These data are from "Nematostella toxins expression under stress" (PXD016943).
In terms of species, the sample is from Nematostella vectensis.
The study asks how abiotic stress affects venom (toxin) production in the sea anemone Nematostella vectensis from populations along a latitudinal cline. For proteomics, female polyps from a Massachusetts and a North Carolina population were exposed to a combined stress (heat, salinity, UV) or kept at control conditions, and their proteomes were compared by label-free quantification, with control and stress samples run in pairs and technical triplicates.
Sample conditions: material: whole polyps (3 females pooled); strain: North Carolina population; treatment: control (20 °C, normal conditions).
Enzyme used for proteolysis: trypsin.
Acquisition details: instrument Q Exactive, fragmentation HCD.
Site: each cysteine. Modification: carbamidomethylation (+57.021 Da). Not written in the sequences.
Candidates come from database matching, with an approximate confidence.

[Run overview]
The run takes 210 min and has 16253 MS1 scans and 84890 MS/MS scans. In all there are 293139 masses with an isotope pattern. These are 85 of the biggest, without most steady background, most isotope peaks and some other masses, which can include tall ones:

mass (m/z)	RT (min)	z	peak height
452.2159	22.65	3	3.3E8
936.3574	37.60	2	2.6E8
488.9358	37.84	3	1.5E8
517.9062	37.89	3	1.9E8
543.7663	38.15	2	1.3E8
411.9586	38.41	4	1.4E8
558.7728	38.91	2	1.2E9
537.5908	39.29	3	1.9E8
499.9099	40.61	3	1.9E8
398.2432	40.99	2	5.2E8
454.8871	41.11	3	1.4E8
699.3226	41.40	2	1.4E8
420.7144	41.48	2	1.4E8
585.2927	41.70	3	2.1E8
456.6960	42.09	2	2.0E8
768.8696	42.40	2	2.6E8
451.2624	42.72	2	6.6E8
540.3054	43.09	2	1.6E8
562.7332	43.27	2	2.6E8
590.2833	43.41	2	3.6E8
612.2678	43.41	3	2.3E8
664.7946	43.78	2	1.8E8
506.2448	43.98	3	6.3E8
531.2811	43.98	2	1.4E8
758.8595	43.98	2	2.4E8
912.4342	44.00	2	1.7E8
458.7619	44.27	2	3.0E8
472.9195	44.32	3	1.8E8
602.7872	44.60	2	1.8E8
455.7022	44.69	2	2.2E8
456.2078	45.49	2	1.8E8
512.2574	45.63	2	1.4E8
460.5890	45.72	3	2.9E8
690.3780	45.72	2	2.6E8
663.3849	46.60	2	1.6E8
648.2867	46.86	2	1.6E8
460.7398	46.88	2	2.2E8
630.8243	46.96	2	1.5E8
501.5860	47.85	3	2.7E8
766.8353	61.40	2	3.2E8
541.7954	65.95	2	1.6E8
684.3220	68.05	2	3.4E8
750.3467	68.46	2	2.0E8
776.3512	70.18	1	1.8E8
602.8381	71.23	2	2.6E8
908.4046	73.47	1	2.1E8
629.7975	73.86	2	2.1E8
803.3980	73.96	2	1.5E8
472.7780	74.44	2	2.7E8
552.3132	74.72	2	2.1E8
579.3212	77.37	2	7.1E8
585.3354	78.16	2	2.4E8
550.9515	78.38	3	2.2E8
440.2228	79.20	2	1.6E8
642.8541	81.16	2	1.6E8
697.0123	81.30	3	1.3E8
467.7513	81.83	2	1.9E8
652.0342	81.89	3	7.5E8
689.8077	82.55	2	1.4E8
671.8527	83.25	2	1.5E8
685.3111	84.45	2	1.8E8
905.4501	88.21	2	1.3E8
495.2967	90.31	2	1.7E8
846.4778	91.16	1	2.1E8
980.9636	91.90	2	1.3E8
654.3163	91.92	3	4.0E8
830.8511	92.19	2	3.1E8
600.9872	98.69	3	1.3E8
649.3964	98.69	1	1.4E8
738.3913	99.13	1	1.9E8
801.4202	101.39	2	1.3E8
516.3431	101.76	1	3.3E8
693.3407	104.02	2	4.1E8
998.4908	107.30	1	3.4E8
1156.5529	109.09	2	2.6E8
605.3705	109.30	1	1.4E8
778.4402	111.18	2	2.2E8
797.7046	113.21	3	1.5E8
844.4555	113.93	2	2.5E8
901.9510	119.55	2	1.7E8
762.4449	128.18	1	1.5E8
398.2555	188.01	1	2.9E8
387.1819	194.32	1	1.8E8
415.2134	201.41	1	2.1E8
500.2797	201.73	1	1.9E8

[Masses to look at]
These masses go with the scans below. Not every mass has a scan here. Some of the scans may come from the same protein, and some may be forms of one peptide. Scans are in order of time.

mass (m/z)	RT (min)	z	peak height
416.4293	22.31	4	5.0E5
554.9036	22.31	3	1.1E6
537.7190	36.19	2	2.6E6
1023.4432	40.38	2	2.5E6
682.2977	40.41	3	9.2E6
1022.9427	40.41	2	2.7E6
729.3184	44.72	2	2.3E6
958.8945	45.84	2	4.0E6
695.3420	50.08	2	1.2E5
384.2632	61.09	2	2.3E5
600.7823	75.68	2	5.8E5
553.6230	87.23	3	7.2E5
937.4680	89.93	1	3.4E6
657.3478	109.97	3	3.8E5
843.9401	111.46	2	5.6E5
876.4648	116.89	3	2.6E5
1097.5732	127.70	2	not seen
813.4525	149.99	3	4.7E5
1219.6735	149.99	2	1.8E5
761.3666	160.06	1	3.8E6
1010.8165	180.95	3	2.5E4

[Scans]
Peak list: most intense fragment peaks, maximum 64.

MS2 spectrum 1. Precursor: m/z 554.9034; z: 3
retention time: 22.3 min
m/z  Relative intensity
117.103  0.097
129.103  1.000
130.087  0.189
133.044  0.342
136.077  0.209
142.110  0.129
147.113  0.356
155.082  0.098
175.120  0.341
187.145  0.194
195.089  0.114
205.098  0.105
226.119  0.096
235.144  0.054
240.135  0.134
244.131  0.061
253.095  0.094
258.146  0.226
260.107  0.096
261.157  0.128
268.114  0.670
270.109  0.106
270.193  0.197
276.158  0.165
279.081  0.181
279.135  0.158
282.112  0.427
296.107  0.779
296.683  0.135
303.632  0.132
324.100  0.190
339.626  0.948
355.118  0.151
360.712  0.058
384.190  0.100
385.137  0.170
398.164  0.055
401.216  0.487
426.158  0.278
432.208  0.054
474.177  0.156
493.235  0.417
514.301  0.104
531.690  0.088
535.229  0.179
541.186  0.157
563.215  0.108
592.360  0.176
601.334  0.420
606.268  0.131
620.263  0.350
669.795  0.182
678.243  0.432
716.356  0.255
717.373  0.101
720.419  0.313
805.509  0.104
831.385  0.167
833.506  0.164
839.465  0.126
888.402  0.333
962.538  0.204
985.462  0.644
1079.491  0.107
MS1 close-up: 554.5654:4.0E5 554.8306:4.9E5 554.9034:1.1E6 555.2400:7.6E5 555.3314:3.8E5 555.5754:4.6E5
Top candidate: CYVCTDEKANCNK selected as M+1 (prob. 0.99)
From: Uncharacterized protein (NEMVEDRAFT_v1g200173, A7RPI9)
Matched peaks:
129.103	y1-H2O
130.087	y1-NH3
133.044	a1
136.077	immonium Y
147.113	y1
244.131	y2-NH3
261.157	y2
268.114	y4 2+
296.107	a2
303.632	y5 2+
324.100	b2
432.208	y7 2+
535.229	y4
606.268	y5
620.263	y10 2+
669.795	y11 2+
1079.491	y9

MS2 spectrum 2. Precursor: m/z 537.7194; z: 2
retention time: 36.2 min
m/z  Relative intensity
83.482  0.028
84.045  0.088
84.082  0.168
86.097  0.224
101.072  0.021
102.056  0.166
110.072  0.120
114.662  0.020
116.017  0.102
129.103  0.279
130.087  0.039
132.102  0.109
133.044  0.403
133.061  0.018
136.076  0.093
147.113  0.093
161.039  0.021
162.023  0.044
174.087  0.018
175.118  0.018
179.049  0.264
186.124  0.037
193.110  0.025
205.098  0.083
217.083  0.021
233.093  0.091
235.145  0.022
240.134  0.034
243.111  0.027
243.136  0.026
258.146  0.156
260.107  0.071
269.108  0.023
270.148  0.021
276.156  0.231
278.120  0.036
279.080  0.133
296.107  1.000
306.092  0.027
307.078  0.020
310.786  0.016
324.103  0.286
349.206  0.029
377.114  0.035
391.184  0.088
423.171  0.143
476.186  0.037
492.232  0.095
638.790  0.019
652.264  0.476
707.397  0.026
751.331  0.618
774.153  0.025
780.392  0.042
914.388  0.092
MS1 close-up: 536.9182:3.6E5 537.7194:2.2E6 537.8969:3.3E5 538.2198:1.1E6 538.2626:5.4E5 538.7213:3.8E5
Top candidate: CYVCTDEK (prob. 0.99)
From: Uncharacterized protein (NEMVEDRAFT_v1g200173, A7RPI9)
Matched peaks:
84.045	immonium E-H2O
84.082	immonium K-NH3
102.056	immonium E
129.103	y1-H2O
130.087	y1-NH3
133.044	a1
136.076	immonium Y
147.113	y1
217.083	internal TD
258.146	y2-H2O
260.107	internal VC
276.156	y2
296.107	a2
306.092	b2-H2O
324.103	b2
377.114	internal CTD
391.184	y3
423.171	b3
476.186	internal VCTD
492.232	y4
652.264	y5
751.331	y6
914.388	y7

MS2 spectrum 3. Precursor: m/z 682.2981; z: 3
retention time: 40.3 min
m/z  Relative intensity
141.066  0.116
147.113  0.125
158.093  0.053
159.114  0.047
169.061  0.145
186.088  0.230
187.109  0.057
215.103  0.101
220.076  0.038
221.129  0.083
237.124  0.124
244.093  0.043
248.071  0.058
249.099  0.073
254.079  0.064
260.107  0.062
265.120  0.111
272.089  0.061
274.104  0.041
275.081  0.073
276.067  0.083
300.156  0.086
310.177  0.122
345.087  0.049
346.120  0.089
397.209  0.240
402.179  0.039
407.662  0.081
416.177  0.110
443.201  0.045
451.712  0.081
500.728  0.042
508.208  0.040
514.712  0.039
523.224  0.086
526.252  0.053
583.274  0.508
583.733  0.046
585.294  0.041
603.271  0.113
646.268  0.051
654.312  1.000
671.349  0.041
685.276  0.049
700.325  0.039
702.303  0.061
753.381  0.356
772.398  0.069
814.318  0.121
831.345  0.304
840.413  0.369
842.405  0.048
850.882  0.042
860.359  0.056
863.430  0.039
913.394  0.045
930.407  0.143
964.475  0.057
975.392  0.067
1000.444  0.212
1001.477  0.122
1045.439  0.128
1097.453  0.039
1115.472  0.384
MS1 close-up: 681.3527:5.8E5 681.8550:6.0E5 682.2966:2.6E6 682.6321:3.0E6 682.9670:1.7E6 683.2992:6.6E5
Top candidate: ANCNKNEVDCSVAGESYK (prob. 0.99)
From: Uncharacterized protein (NEMVEDRAFT_v1g200173, A7RPI9)
Matched peaks:
147.113	y1
158.093	a2
159.114	internal SV-CO
169.061	b2-NH3
186.088	b2
187.109	internal SV
215.103	internal VD
220.076	internal CS-CO
244.093	internal NE
248.071	internal CS
274.104	internal GES
275.081	internal NC
276.067	internal DC
310.177	y2
346.120	b3
397.209	y3
407.662	b7-NH3 2+
416.177	b7 2+
500.728	y9 2+
514.712	b9-NH3 2+
523.224	b9 2+
526.252	y4
583.274	y5
654.312	y6
685.276	b6-NH3
702.303	b6
753.381	y7
814.318	b7-NH3
831.345	b7
840.413	y8
913.394	b8-NH3
930.407	b8
1000.444	y9
1045.439	b9
1097.453	y10-H2O
1115.472	y10

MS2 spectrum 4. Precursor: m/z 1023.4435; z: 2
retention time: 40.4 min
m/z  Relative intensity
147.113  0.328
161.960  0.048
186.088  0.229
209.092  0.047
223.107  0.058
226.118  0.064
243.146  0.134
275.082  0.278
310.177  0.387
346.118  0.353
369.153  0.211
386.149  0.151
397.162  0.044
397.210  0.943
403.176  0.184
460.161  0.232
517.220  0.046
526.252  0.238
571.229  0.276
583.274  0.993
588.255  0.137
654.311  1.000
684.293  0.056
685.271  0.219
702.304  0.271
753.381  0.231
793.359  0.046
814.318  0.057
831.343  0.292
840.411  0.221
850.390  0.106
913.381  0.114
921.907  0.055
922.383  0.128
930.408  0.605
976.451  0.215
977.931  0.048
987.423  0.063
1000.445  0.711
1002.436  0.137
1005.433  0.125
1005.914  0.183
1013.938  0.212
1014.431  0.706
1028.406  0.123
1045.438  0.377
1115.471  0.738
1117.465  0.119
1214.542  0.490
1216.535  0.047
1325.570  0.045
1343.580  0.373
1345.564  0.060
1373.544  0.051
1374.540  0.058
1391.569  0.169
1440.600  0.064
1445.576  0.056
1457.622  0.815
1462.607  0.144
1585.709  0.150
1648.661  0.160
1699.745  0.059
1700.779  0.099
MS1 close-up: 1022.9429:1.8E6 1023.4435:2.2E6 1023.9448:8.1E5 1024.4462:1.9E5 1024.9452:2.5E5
Top candidate: ANCNKNEVDCSVAGESYK selected as M+1 (prob. 0.99)
From: Uncharacterized protein (NEMVEDRAFT_v1g200173, A7RPI9)
Matched peaks:
147.113	y1
186.088	b2
243.146	internal NK
275.082	internal NC
310.177	y2
346.118	b3
397.210	y3
403.176	internal CNK
460.161	b4
517.220	internal NCNK
526.252	y4
571.229	b5-NH3
583.274	y5
588.255	b5
654.311	y6
684.293	b6-H2O
685.271	b6-NH3
702.304	b6
753.381	y7
793.359	y14 2+
814.318	b7-NH3
831.343	b7
840.411	y8
850.390	y15 2+
913.381	b8-NH3
930.408	b8
987.423	y17 2+
1000.445	y9
1013.938	precursor-H2O 2+
1014.431	precursor-NH3 2+
1028.406	b9-NH3
1045.438	b9
1115.471	y10
1214.542	y11
1325.570	y12-H2O
1343.580	y12
1373.544	b12-H2O
1374.540	b12-NH3
1391.569	b12
1440.600	y13-NH3
1445.576	b13-NH3
1457.622	y13
1462.607	b13
1585.709	y14
1648.661	b15
1699.745	y15

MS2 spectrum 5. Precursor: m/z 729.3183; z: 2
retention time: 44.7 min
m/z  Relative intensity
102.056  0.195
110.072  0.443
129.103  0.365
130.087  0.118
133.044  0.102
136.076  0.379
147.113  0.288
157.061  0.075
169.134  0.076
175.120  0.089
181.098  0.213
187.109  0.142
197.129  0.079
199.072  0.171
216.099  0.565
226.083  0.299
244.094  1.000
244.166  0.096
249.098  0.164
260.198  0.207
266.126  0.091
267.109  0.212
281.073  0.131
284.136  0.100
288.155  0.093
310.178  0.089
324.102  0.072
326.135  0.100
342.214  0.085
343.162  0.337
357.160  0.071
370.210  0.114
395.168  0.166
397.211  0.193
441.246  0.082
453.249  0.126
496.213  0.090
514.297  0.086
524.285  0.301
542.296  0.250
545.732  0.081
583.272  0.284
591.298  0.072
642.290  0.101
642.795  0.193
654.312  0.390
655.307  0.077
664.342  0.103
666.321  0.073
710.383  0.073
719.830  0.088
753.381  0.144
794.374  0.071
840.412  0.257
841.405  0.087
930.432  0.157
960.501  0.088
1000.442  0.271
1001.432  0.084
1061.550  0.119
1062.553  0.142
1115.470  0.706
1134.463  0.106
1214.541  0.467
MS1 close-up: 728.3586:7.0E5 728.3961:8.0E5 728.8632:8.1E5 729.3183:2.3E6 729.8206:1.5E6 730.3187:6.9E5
Against scan 3, the neutral mass is about 587.25 Da lighter. The peaks in common include that scan's y2, y3, y5, y6, y7, y8, y9 and y10. Shifted by that mass: scan 3's b7 to 244.094 (b2 here), b8 to 343.162 (b3 here).
Top candidate: NEVDCSVAGESYK (prob. 0.99)
From: Uncharacterized protein (NEMVEDRAFT_v1g200173, A7RPI9)
Matched peaks:
102.056	immonium E
129.103	y1-H2O
130.087	y1-NH3
133.044	immonium C(cam)
136.076	immonium Y
147.113	y1
187.109	internal SV
216.099	a2
226.083	b2-H2O
244.094	b2
310.178	y2
326.135	b3-NH3
343.162	b3
397.211	y3
583.272	y5
654.312	y6
753.381	y7
840.412	y8
1000.442	y9
1115.470	y10
1214.541	y11

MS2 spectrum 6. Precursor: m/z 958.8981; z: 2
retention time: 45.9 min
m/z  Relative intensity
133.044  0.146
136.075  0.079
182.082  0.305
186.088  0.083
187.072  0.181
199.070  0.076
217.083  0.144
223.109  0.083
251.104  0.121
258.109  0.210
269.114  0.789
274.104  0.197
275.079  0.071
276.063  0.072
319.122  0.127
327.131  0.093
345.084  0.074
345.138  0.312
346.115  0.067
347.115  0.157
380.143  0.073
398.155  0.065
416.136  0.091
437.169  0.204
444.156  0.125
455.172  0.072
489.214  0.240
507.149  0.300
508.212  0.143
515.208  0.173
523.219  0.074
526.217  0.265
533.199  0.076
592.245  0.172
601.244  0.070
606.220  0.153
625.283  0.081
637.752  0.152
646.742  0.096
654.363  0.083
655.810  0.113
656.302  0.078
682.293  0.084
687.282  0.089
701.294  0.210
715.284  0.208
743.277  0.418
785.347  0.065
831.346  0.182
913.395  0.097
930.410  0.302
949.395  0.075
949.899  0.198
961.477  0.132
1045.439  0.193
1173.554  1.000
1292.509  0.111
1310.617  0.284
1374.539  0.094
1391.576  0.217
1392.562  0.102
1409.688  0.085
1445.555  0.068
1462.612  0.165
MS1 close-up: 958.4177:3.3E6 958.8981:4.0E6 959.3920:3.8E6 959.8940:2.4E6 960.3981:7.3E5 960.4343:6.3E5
Against scan 3, this peptide measures about 128.09 Da lighter. Shared peaks include scan 3's b2, b3, b7, b8, b9 and b9 2+. Shifted by that mass: scan 3's y2 to 182.082 (y1 here), y3 to 269.114 (y2 here), y4 to 398.155 (y3 here), y5 to 455.172 (y4 here), y6 to 526.217 (y5 here).
Top candidate: ANCNKNEVDCSVAGESY (prob. 0.99)
From: Uncharacterized protein (NEMVEDRAFT_v1g200173, A7RPI9)
Matched peaks:
133.044	immonium C(cam)
136.075	immonium Y
182.082	y1
186.088	b2
187.072	internal GE
199.070	internal ES-H2O
217.083	internal ES
251.104	y2-H2O
258.109	internal AGE
269.114	y2
274.104	internal GES
275.079	internal NC
276.063	internal DC
346.115	b3
380.143	y3-H2O
398.155	y3
437.169	y4-H2O
455.172	y4
508.212	y5-H2O
523.219	b9 2+
526.217	y5
625.283	y6
637.752	b11-H2O 2+
687.282	b12-H2O 2+
831.346	b7
913.395	b8-NH3
930.410	b8
949.899	precursor-H2O 2+
1045.439	b9
1292.509	b11
1374.539	b12-NH3
1391.576	b12
1462.612	b13

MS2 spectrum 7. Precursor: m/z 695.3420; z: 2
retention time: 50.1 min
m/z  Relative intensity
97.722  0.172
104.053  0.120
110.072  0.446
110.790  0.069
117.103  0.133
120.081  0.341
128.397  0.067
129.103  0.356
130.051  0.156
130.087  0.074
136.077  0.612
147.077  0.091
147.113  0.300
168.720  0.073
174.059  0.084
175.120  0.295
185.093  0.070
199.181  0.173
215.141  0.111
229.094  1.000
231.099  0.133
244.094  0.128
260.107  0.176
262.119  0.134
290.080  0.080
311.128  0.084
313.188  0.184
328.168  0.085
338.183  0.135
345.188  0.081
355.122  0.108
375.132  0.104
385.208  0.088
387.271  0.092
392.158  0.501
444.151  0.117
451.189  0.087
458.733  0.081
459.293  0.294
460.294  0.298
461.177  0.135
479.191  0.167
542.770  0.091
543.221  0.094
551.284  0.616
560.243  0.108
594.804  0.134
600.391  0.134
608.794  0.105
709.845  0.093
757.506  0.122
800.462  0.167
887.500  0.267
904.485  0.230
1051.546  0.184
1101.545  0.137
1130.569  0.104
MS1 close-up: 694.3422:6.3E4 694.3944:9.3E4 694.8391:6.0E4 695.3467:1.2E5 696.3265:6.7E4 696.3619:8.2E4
Top candidate: none found

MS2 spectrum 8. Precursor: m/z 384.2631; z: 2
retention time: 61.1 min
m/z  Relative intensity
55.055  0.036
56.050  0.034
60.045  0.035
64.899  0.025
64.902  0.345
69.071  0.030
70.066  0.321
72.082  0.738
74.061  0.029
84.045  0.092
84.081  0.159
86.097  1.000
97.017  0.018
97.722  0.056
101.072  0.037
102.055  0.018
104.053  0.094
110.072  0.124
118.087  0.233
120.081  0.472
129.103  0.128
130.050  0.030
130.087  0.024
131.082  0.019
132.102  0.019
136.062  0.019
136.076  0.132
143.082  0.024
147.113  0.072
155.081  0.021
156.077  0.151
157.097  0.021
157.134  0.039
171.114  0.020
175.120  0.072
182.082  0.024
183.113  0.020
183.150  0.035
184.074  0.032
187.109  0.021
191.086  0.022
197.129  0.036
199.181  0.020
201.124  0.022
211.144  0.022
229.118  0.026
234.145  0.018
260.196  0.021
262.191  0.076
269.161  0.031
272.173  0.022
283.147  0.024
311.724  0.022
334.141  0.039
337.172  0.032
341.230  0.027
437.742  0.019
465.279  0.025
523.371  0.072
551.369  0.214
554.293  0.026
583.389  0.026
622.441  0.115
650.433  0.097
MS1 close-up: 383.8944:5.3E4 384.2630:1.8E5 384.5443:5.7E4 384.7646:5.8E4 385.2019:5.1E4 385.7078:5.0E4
Top candidate: no reliable match

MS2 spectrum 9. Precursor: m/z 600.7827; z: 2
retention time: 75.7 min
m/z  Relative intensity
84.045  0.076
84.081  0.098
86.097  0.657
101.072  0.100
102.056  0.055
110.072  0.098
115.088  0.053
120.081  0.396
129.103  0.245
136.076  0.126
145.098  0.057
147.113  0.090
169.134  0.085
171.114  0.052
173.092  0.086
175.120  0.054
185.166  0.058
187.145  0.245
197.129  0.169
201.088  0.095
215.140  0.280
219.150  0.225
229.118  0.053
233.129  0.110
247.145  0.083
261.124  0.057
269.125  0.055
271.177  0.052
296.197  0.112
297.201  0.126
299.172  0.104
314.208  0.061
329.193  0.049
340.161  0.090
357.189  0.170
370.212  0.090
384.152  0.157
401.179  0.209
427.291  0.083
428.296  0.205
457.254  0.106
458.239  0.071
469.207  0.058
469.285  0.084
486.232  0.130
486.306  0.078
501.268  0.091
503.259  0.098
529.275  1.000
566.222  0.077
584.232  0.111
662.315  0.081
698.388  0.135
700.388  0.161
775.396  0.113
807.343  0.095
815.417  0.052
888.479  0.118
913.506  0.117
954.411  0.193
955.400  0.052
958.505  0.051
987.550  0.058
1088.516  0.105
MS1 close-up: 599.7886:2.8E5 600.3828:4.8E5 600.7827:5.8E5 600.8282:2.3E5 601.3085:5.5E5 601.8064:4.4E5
Top candidate: FVFGQNMSDR (prob. 0.45)
From: RanBD1 domain-containing protein (NEMVEDRAFT_v1g53327, A7S148), if the peptide is right
Matched peaks:
84.045	immonium Q-NH3
101.072	immonium Q
120.081	immonium F
175.120	y1
219.150	a2
247.145	b2
807.343	y7
954.411	y8
Apparently also in the isolation window: TLVLLDNANTK/2 at m/z 601.35, with y1 147.113, b2 215.140, b3 314.208, b4 427.291, y6 662.315, y7 775.396, y8 888.479, y9 987.550

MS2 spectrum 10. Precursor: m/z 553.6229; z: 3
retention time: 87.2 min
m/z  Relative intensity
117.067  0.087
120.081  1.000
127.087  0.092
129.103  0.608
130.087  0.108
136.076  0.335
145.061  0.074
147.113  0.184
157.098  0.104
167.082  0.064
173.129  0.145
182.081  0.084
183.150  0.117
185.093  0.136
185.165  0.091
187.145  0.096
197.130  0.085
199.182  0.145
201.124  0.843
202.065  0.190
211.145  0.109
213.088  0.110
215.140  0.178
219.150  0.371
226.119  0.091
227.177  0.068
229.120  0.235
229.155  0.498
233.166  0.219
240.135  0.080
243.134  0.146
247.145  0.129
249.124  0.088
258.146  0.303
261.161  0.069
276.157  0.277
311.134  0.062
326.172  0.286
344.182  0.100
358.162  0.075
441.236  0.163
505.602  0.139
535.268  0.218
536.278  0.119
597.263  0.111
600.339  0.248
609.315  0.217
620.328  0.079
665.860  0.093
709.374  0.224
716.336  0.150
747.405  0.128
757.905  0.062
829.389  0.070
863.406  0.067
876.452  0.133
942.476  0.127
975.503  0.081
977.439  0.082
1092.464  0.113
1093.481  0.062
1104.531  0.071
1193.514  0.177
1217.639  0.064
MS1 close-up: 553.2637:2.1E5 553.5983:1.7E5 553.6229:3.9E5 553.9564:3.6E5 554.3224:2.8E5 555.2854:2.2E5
Top candidate: SGPSILESMRPLDEK (prob. 0.99)
From: Uncharacterized protein (NEMVEDRAFT_v1g238912, A7RKC9)
Matched peaks:
117.067	a2
129.103	y1-H2O
130.087	y1-NH3
145.061	b2
147.113	y1
258.146	y2-H2O
276.157	y2
311.134	b4-H2O
505.602	y13 3+
609.315	y10 2+
665.860	y11 2+
709.374	y12 2+
757.905	y13 2+
975.503	y8
1104.531	y9
1217.639	y10

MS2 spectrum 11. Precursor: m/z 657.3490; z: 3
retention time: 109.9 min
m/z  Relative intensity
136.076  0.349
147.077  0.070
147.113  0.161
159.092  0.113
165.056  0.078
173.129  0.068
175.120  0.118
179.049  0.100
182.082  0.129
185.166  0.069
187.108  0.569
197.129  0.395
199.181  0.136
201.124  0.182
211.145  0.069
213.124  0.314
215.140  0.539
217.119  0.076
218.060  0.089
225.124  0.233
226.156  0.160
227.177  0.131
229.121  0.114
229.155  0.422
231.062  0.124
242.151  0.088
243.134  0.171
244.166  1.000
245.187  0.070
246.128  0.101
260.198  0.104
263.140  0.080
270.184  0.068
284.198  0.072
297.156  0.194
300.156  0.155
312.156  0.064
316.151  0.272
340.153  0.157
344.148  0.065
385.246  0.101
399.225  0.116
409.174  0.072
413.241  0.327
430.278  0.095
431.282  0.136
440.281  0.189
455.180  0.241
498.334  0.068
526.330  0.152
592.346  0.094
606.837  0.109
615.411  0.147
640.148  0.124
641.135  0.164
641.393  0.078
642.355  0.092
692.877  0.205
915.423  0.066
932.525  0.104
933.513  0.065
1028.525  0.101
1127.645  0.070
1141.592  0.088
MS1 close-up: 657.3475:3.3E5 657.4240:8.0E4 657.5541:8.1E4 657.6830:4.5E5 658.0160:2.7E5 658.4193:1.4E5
Top candidate: ELDDITAYEDHVVLIPK (prob. 0.90)
From: Uncharacterized protein (NEMVEDRAFT_v1g238912, A7RKC9)
Matched peaks:
136.076	immonium Y
147.113	y1
215.140	a2
225.124	b2-H2O
226.156	y2-H2O
243.134	b2
244.166	y2
340.153	b3-H2O
344.148	internal LDD
455.180	b4-H2O
606.837	y10 2+
642.355	y11 2+
692.877	y12 2+

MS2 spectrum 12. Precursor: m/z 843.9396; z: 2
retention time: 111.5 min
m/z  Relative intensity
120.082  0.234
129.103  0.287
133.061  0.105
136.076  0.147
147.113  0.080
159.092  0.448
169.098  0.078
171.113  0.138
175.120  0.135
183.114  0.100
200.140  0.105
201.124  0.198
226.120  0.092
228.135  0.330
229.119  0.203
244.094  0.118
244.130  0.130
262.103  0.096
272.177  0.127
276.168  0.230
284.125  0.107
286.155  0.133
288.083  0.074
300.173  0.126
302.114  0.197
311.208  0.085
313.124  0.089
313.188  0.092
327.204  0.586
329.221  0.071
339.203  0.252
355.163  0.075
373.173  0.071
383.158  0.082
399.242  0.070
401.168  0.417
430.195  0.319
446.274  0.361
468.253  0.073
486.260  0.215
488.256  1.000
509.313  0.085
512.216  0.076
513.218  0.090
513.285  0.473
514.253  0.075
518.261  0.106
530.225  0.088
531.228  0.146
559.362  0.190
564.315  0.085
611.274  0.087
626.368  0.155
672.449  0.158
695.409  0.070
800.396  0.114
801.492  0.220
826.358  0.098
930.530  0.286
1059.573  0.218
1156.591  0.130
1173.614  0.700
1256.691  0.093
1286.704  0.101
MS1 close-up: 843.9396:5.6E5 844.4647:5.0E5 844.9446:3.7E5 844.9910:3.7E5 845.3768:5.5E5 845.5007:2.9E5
Top candidate: LGDDINEEELLGITR (prob. 0.99)
From: Uncharacterized protein (NEMVEDRAFT_v1g238912, A7RKC9)
Matched peaks:
171.113	b2
175.120	y1
276.168	y2
288.083	internal GDD
373.173	a4
383.158	b4-H2O
401.168	b4
446.274	y4
486.260	a5
514.253	b5
559.362	y5
611.274	b6-NH3
672.449	y6
801.492	y7
930.530	y8
1059.573	y9
1156.591	y10-NH3
1173.614	y10
1286.704	y11

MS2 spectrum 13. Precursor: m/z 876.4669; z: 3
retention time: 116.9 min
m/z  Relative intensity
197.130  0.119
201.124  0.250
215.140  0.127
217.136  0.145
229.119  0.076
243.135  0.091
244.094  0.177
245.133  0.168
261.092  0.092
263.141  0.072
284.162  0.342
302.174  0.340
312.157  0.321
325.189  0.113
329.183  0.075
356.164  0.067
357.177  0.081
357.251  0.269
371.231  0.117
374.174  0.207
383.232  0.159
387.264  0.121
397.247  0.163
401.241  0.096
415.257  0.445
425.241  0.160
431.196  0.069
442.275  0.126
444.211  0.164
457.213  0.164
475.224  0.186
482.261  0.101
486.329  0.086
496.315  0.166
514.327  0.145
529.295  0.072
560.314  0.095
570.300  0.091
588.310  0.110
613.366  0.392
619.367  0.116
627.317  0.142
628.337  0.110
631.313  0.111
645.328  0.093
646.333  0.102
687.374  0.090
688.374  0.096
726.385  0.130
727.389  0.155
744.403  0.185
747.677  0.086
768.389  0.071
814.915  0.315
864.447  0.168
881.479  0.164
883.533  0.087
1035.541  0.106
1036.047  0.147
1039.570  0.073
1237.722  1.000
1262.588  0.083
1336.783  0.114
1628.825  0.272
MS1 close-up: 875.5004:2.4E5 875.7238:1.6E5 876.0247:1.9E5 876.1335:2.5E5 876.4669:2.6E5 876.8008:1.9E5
Top candidate: SLQDLGATIVPVGIGDDVSKEELDR selected as M+1 (prob. 0.90)
From: Uncharacterized protein (NEMVEDRAFT_v1g238912, A7RKC9)
Matched peaks:
201.124	b2
312.157	b3-NH3
329.183	b3
444.211	b4
768.389	b8-H2O
814.915	y15 2+
864.447	y16 2+
881.479	b9-H2O
1035.541	y20 2+
1036.047	y20 2+ isotope
1262.588	y11
1628.825	y15

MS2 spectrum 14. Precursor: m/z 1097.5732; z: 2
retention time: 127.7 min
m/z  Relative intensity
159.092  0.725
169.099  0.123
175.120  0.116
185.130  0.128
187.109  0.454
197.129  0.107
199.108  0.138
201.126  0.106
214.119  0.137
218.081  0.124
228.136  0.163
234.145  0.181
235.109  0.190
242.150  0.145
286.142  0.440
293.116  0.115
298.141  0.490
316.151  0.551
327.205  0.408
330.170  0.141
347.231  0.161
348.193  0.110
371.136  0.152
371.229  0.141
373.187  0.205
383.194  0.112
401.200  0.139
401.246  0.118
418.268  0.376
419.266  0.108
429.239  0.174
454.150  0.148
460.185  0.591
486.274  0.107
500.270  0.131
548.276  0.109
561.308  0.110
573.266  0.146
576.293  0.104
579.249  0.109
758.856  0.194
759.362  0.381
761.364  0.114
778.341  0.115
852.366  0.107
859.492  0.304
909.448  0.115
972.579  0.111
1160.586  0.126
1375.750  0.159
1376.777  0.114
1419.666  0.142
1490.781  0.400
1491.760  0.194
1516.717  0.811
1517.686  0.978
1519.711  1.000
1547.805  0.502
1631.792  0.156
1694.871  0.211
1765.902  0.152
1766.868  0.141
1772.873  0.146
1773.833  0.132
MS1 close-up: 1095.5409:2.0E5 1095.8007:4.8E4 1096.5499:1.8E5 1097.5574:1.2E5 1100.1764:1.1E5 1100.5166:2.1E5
Top candidate: VSEIAFGDGSTSAIEQALALSK (prob. 0.99)
From: Uncharacterized protein (NEMVEDRAFT_v1g238912, A7RKC9)
Matched peaks:
169.099	b2-H2O
187.109	b2
234.145	y2
298.141	b3-H2O
316.151	b3
330.170	internal SEI
347.231	y3
401.246	y4-NH3
418.268	y4
429.239	b4
500.270	b5
859.492	y8
972.579	y9
1375.750	y14
1490.781	y15
1547.805	y16
1694.871	y17
1765.902	y18

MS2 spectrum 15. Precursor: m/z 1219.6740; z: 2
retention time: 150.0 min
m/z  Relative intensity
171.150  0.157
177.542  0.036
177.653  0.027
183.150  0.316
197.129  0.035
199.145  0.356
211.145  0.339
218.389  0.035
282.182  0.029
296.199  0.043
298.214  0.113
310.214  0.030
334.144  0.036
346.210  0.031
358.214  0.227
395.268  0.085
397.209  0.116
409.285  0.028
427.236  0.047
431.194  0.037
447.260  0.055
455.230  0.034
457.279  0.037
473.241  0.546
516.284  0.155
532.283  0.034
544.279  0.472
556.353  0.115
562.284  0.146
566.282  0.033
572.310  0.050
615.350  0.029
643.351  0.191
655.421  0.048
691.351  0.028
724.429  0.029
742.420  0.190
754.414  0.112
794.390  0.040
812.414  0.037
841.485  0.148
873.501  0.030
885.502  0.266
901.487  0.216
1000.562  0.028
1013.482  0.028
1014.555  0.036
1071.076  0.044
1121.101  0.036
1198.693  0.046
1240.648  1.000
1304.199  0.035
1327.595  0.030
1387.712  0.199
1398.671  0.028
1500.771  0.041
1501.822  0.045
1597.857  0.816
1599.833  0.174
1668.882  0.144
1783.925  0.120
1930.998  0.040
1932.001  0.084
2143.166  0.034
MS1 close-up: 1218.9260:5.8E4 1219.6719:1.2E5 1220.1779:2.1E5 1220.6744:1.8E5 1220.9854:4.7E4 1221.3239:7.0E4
Top candidate: VVVPIFDAPLFPEEPLLDTAQK (prob. 0.99)
From: Uncharacterized protein (NEMVEDRAFT_v1g238912, A7RKC9)
Matched peaks:
171.150	a2
183.150	internal PI-CO
197.129	internal VP
199.145	b2
211.145	internal PI
282.182	internal APL
296.199	internal VVP
298.214	b3
310.214	internal VPI
334.144	internal FDA
346.210	y3
358.214	internal PIF
395.268	b4
397.209	internal DAPL
409.285	internal VVPI
431.194	internal FDAP
447.260	y4
473.241	internal PIFD
544.279	y5-H2O
562.284	y5
566.282	internal PEEPL
655.421	b6
841.485	b8
885.502	y8
1014.555	y9
1071.076	y19 2+
1198.693	b11
1240.648	y11
1387.712	y12
1597.857	y14
1668.882	y15
1783.925	y16
1930.998	y17
1932.001	y17 isotope

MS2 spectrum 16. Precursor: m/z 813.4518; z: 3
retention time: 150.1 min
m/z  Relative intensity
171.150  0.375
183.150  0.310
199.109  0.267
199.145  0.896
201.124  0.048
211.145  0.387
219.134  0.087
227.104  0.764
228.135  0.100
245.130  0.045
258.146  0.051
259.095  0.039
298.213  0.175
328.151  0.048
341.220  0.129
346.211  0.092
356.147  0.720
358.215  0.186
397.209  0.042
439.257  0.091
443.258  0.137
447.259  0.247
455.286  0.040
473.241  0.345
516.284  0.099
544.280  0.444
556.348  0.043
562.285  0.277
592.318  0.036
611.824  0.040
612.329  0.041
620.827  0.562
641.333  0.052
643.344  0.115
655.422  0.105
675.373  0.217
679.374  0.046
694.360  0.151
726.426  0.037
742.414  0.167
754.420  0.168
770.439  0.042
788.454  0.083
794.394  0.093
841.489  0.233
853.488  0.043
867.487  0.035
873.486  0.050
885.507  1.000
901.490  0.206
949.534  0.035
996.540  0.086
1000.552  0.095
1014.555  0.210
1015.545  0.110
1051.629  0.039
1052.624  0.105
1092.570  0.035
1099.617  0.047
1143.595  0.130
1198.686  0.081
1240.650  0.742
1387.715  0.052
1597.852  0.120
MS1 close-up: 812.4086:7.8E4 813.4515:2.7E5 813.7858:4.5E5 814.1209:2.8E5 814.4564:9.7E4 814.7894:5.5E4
The same neutral mass as scan 15, in a different charge state and at about the same time. The peaks in common include scan 15's y3, y4, y5, y8, y9, y11, y12 and y14.
Top candidate: VVVPIFDAPLFPEEPLLDTAQK (prob. 0.99)
From: Uncharacterized protein (NEMVEDRAFT_v1g238912, A7RKC9)
Matched peaks:
171.150	a2
183.150	internal PI-CO
199.109	internal PE-CO
199.145	b2
211.145	internal PI
227.104	internal PE
245.130	internal FP
258.146	y2-NH3
259.095	internal EE
298.213	b3
346.211	y3
356.147	internal PEE
358.215	internal PIF
397.209	internal DAPL
439.257	internal PLLD
443.258	y8 2+
447.259	y4
473.241	internal PIFD
544.280	y5-H2O
562.285	y5
611.824	y11-H2O 2+
612.329	y11-H2O 2+ isotope
620.827	y11 2+
641.333	internal PIFDAP
655.422	b6
675.373	y6
679.374	internal PEEPLL
694.360	y12 2+
788.454	y7
841.489	b8
885.507	y8
996.540	y9-H2O
1014.555	y9
1051.629	b10
1143.595	y10
1198.686	b11
1240.650	y11
1387.715	y12
1597.852	y14

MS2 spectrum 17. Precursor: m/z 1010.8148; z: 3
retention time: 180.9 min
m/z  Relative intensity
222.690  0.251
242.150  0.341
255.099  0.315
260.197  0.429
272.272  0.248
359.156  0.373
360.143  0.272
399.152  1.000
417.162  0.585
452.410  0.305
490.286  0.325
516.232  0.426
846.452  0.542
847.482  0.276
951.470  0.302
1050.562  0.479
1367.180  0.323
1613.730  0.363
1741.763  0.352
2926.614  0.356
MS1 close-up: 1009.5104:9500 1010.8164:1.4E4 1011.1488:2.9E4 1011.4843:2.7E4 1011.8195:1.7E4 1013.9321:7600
Top candidate: [+42.0106]-TESGVDLGFDLLQDGFDEGFGEGLTELK (prob. 0.90)
From: BHLH domain-containing protein (NEMVEDRAFT_v1g240998, A7RVM3)
Matched peaks:
242.150	internal LQ
255.099	b2-H2O
260.197	y2
359.156	internal SGVD
360.143	b3
399.152	b4-H2O
417.162	b4
490.286	y4
516.232	b5
846.452	y8
1050.562	y10
1613.730	y15
1741.763	y16

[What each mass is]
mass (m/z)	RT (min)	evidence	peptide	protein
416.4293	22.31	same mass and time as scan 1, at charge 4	CYVCTDEKANCNK selected as M+1	Uncharacterized protein (A7RPI9)
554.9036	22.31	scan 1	CYVCTDEKANCNK selected as M+1	Uncharacterized protein (A7RPI9)
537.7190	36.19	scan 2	CYVCTDEK	Uncharacterized protein (A7RPI9)
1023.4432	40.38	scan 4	ANCNKNEVDCSVAGESYK selected as M+1	Uncharacterized protein (A7RPI9)
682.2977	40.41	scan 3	ANCNKNEVDCSVAGESYK	Uncharacterized protein (A7RPI9)
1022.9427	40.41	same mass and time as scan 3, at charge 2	ANCNKNEVDCSVAGESYK	Uncharacterized protein (A7RPI9)
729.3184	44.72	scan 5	NEVDCSVAGESYK	Uncharacterized protein (A7RPI9)
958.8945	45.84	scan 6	ANCNKNEVDCSVAGESY	Uncharacterized protein (A7RPI9)
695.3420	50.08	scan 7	unassigned	-
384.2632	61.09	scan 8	unassigned	-
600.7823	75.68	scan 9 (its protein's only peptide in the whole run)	FVFGQNMSDR (only a guess)	RanBD1 domain-containing protein (A7S148), if the peptide is right (rests on one peptide)
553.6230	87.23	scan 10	SGPSILESMRPLDEK	Uncharacterized protein (A7RKC9)
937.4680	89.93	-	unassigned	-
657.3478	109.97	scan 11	ELDDITAYEDHVVLIPK	Uncharacterized protein (A7RKC9)
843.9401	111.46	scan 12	LGDDINEEELLGITR	Uncharacterized protein (A7RKC9)
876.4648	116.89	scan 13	SLQDLGATIVPVGIGDDVSKEELDR selected as M+1	Uncharacterized protein (A7RKC9)
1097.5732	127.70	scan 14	VSEIAFGDGSTSAIEQALALSK	Uncharacterized protein (A7RKC9)
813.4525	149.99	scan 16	VVVPIFDAPLFPEEPLLDTAQK	Uncharacterized protein (A7RKC9)
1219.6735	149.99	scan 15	VVVPIFDAPLFPEEPLLDTAQK	Uncharacterized protein (A7RKC9)
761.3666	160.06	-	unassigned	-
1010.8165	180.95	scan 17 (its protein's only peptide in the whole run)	[+42.0106]-TESGVDLGFDLLQDGFDEGFGEGLTELK	BHLH domain-containing protein (A7RVM3) (rests on one peptide)

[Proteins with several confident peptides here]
- Scans 1, 2, 3, 4, 5 and 6: 5 peptides of Uncharacterized protein (NEMVEDRAFT_v1g200173, A7RPI9). These scans cover residues 55-80 of its 151 residues.
- Scans 10, 11, 12, 13, 14, 15 and 16: 6 peptides of Uncharacterized protein (NEMVEDRAFT_v1g238912, A7RKC9). These scans cover residues 1909-1930, 2172-2188, 2517-2541, 2688-2702, 2711-2725 and 2861-2882 of its 3546 residues.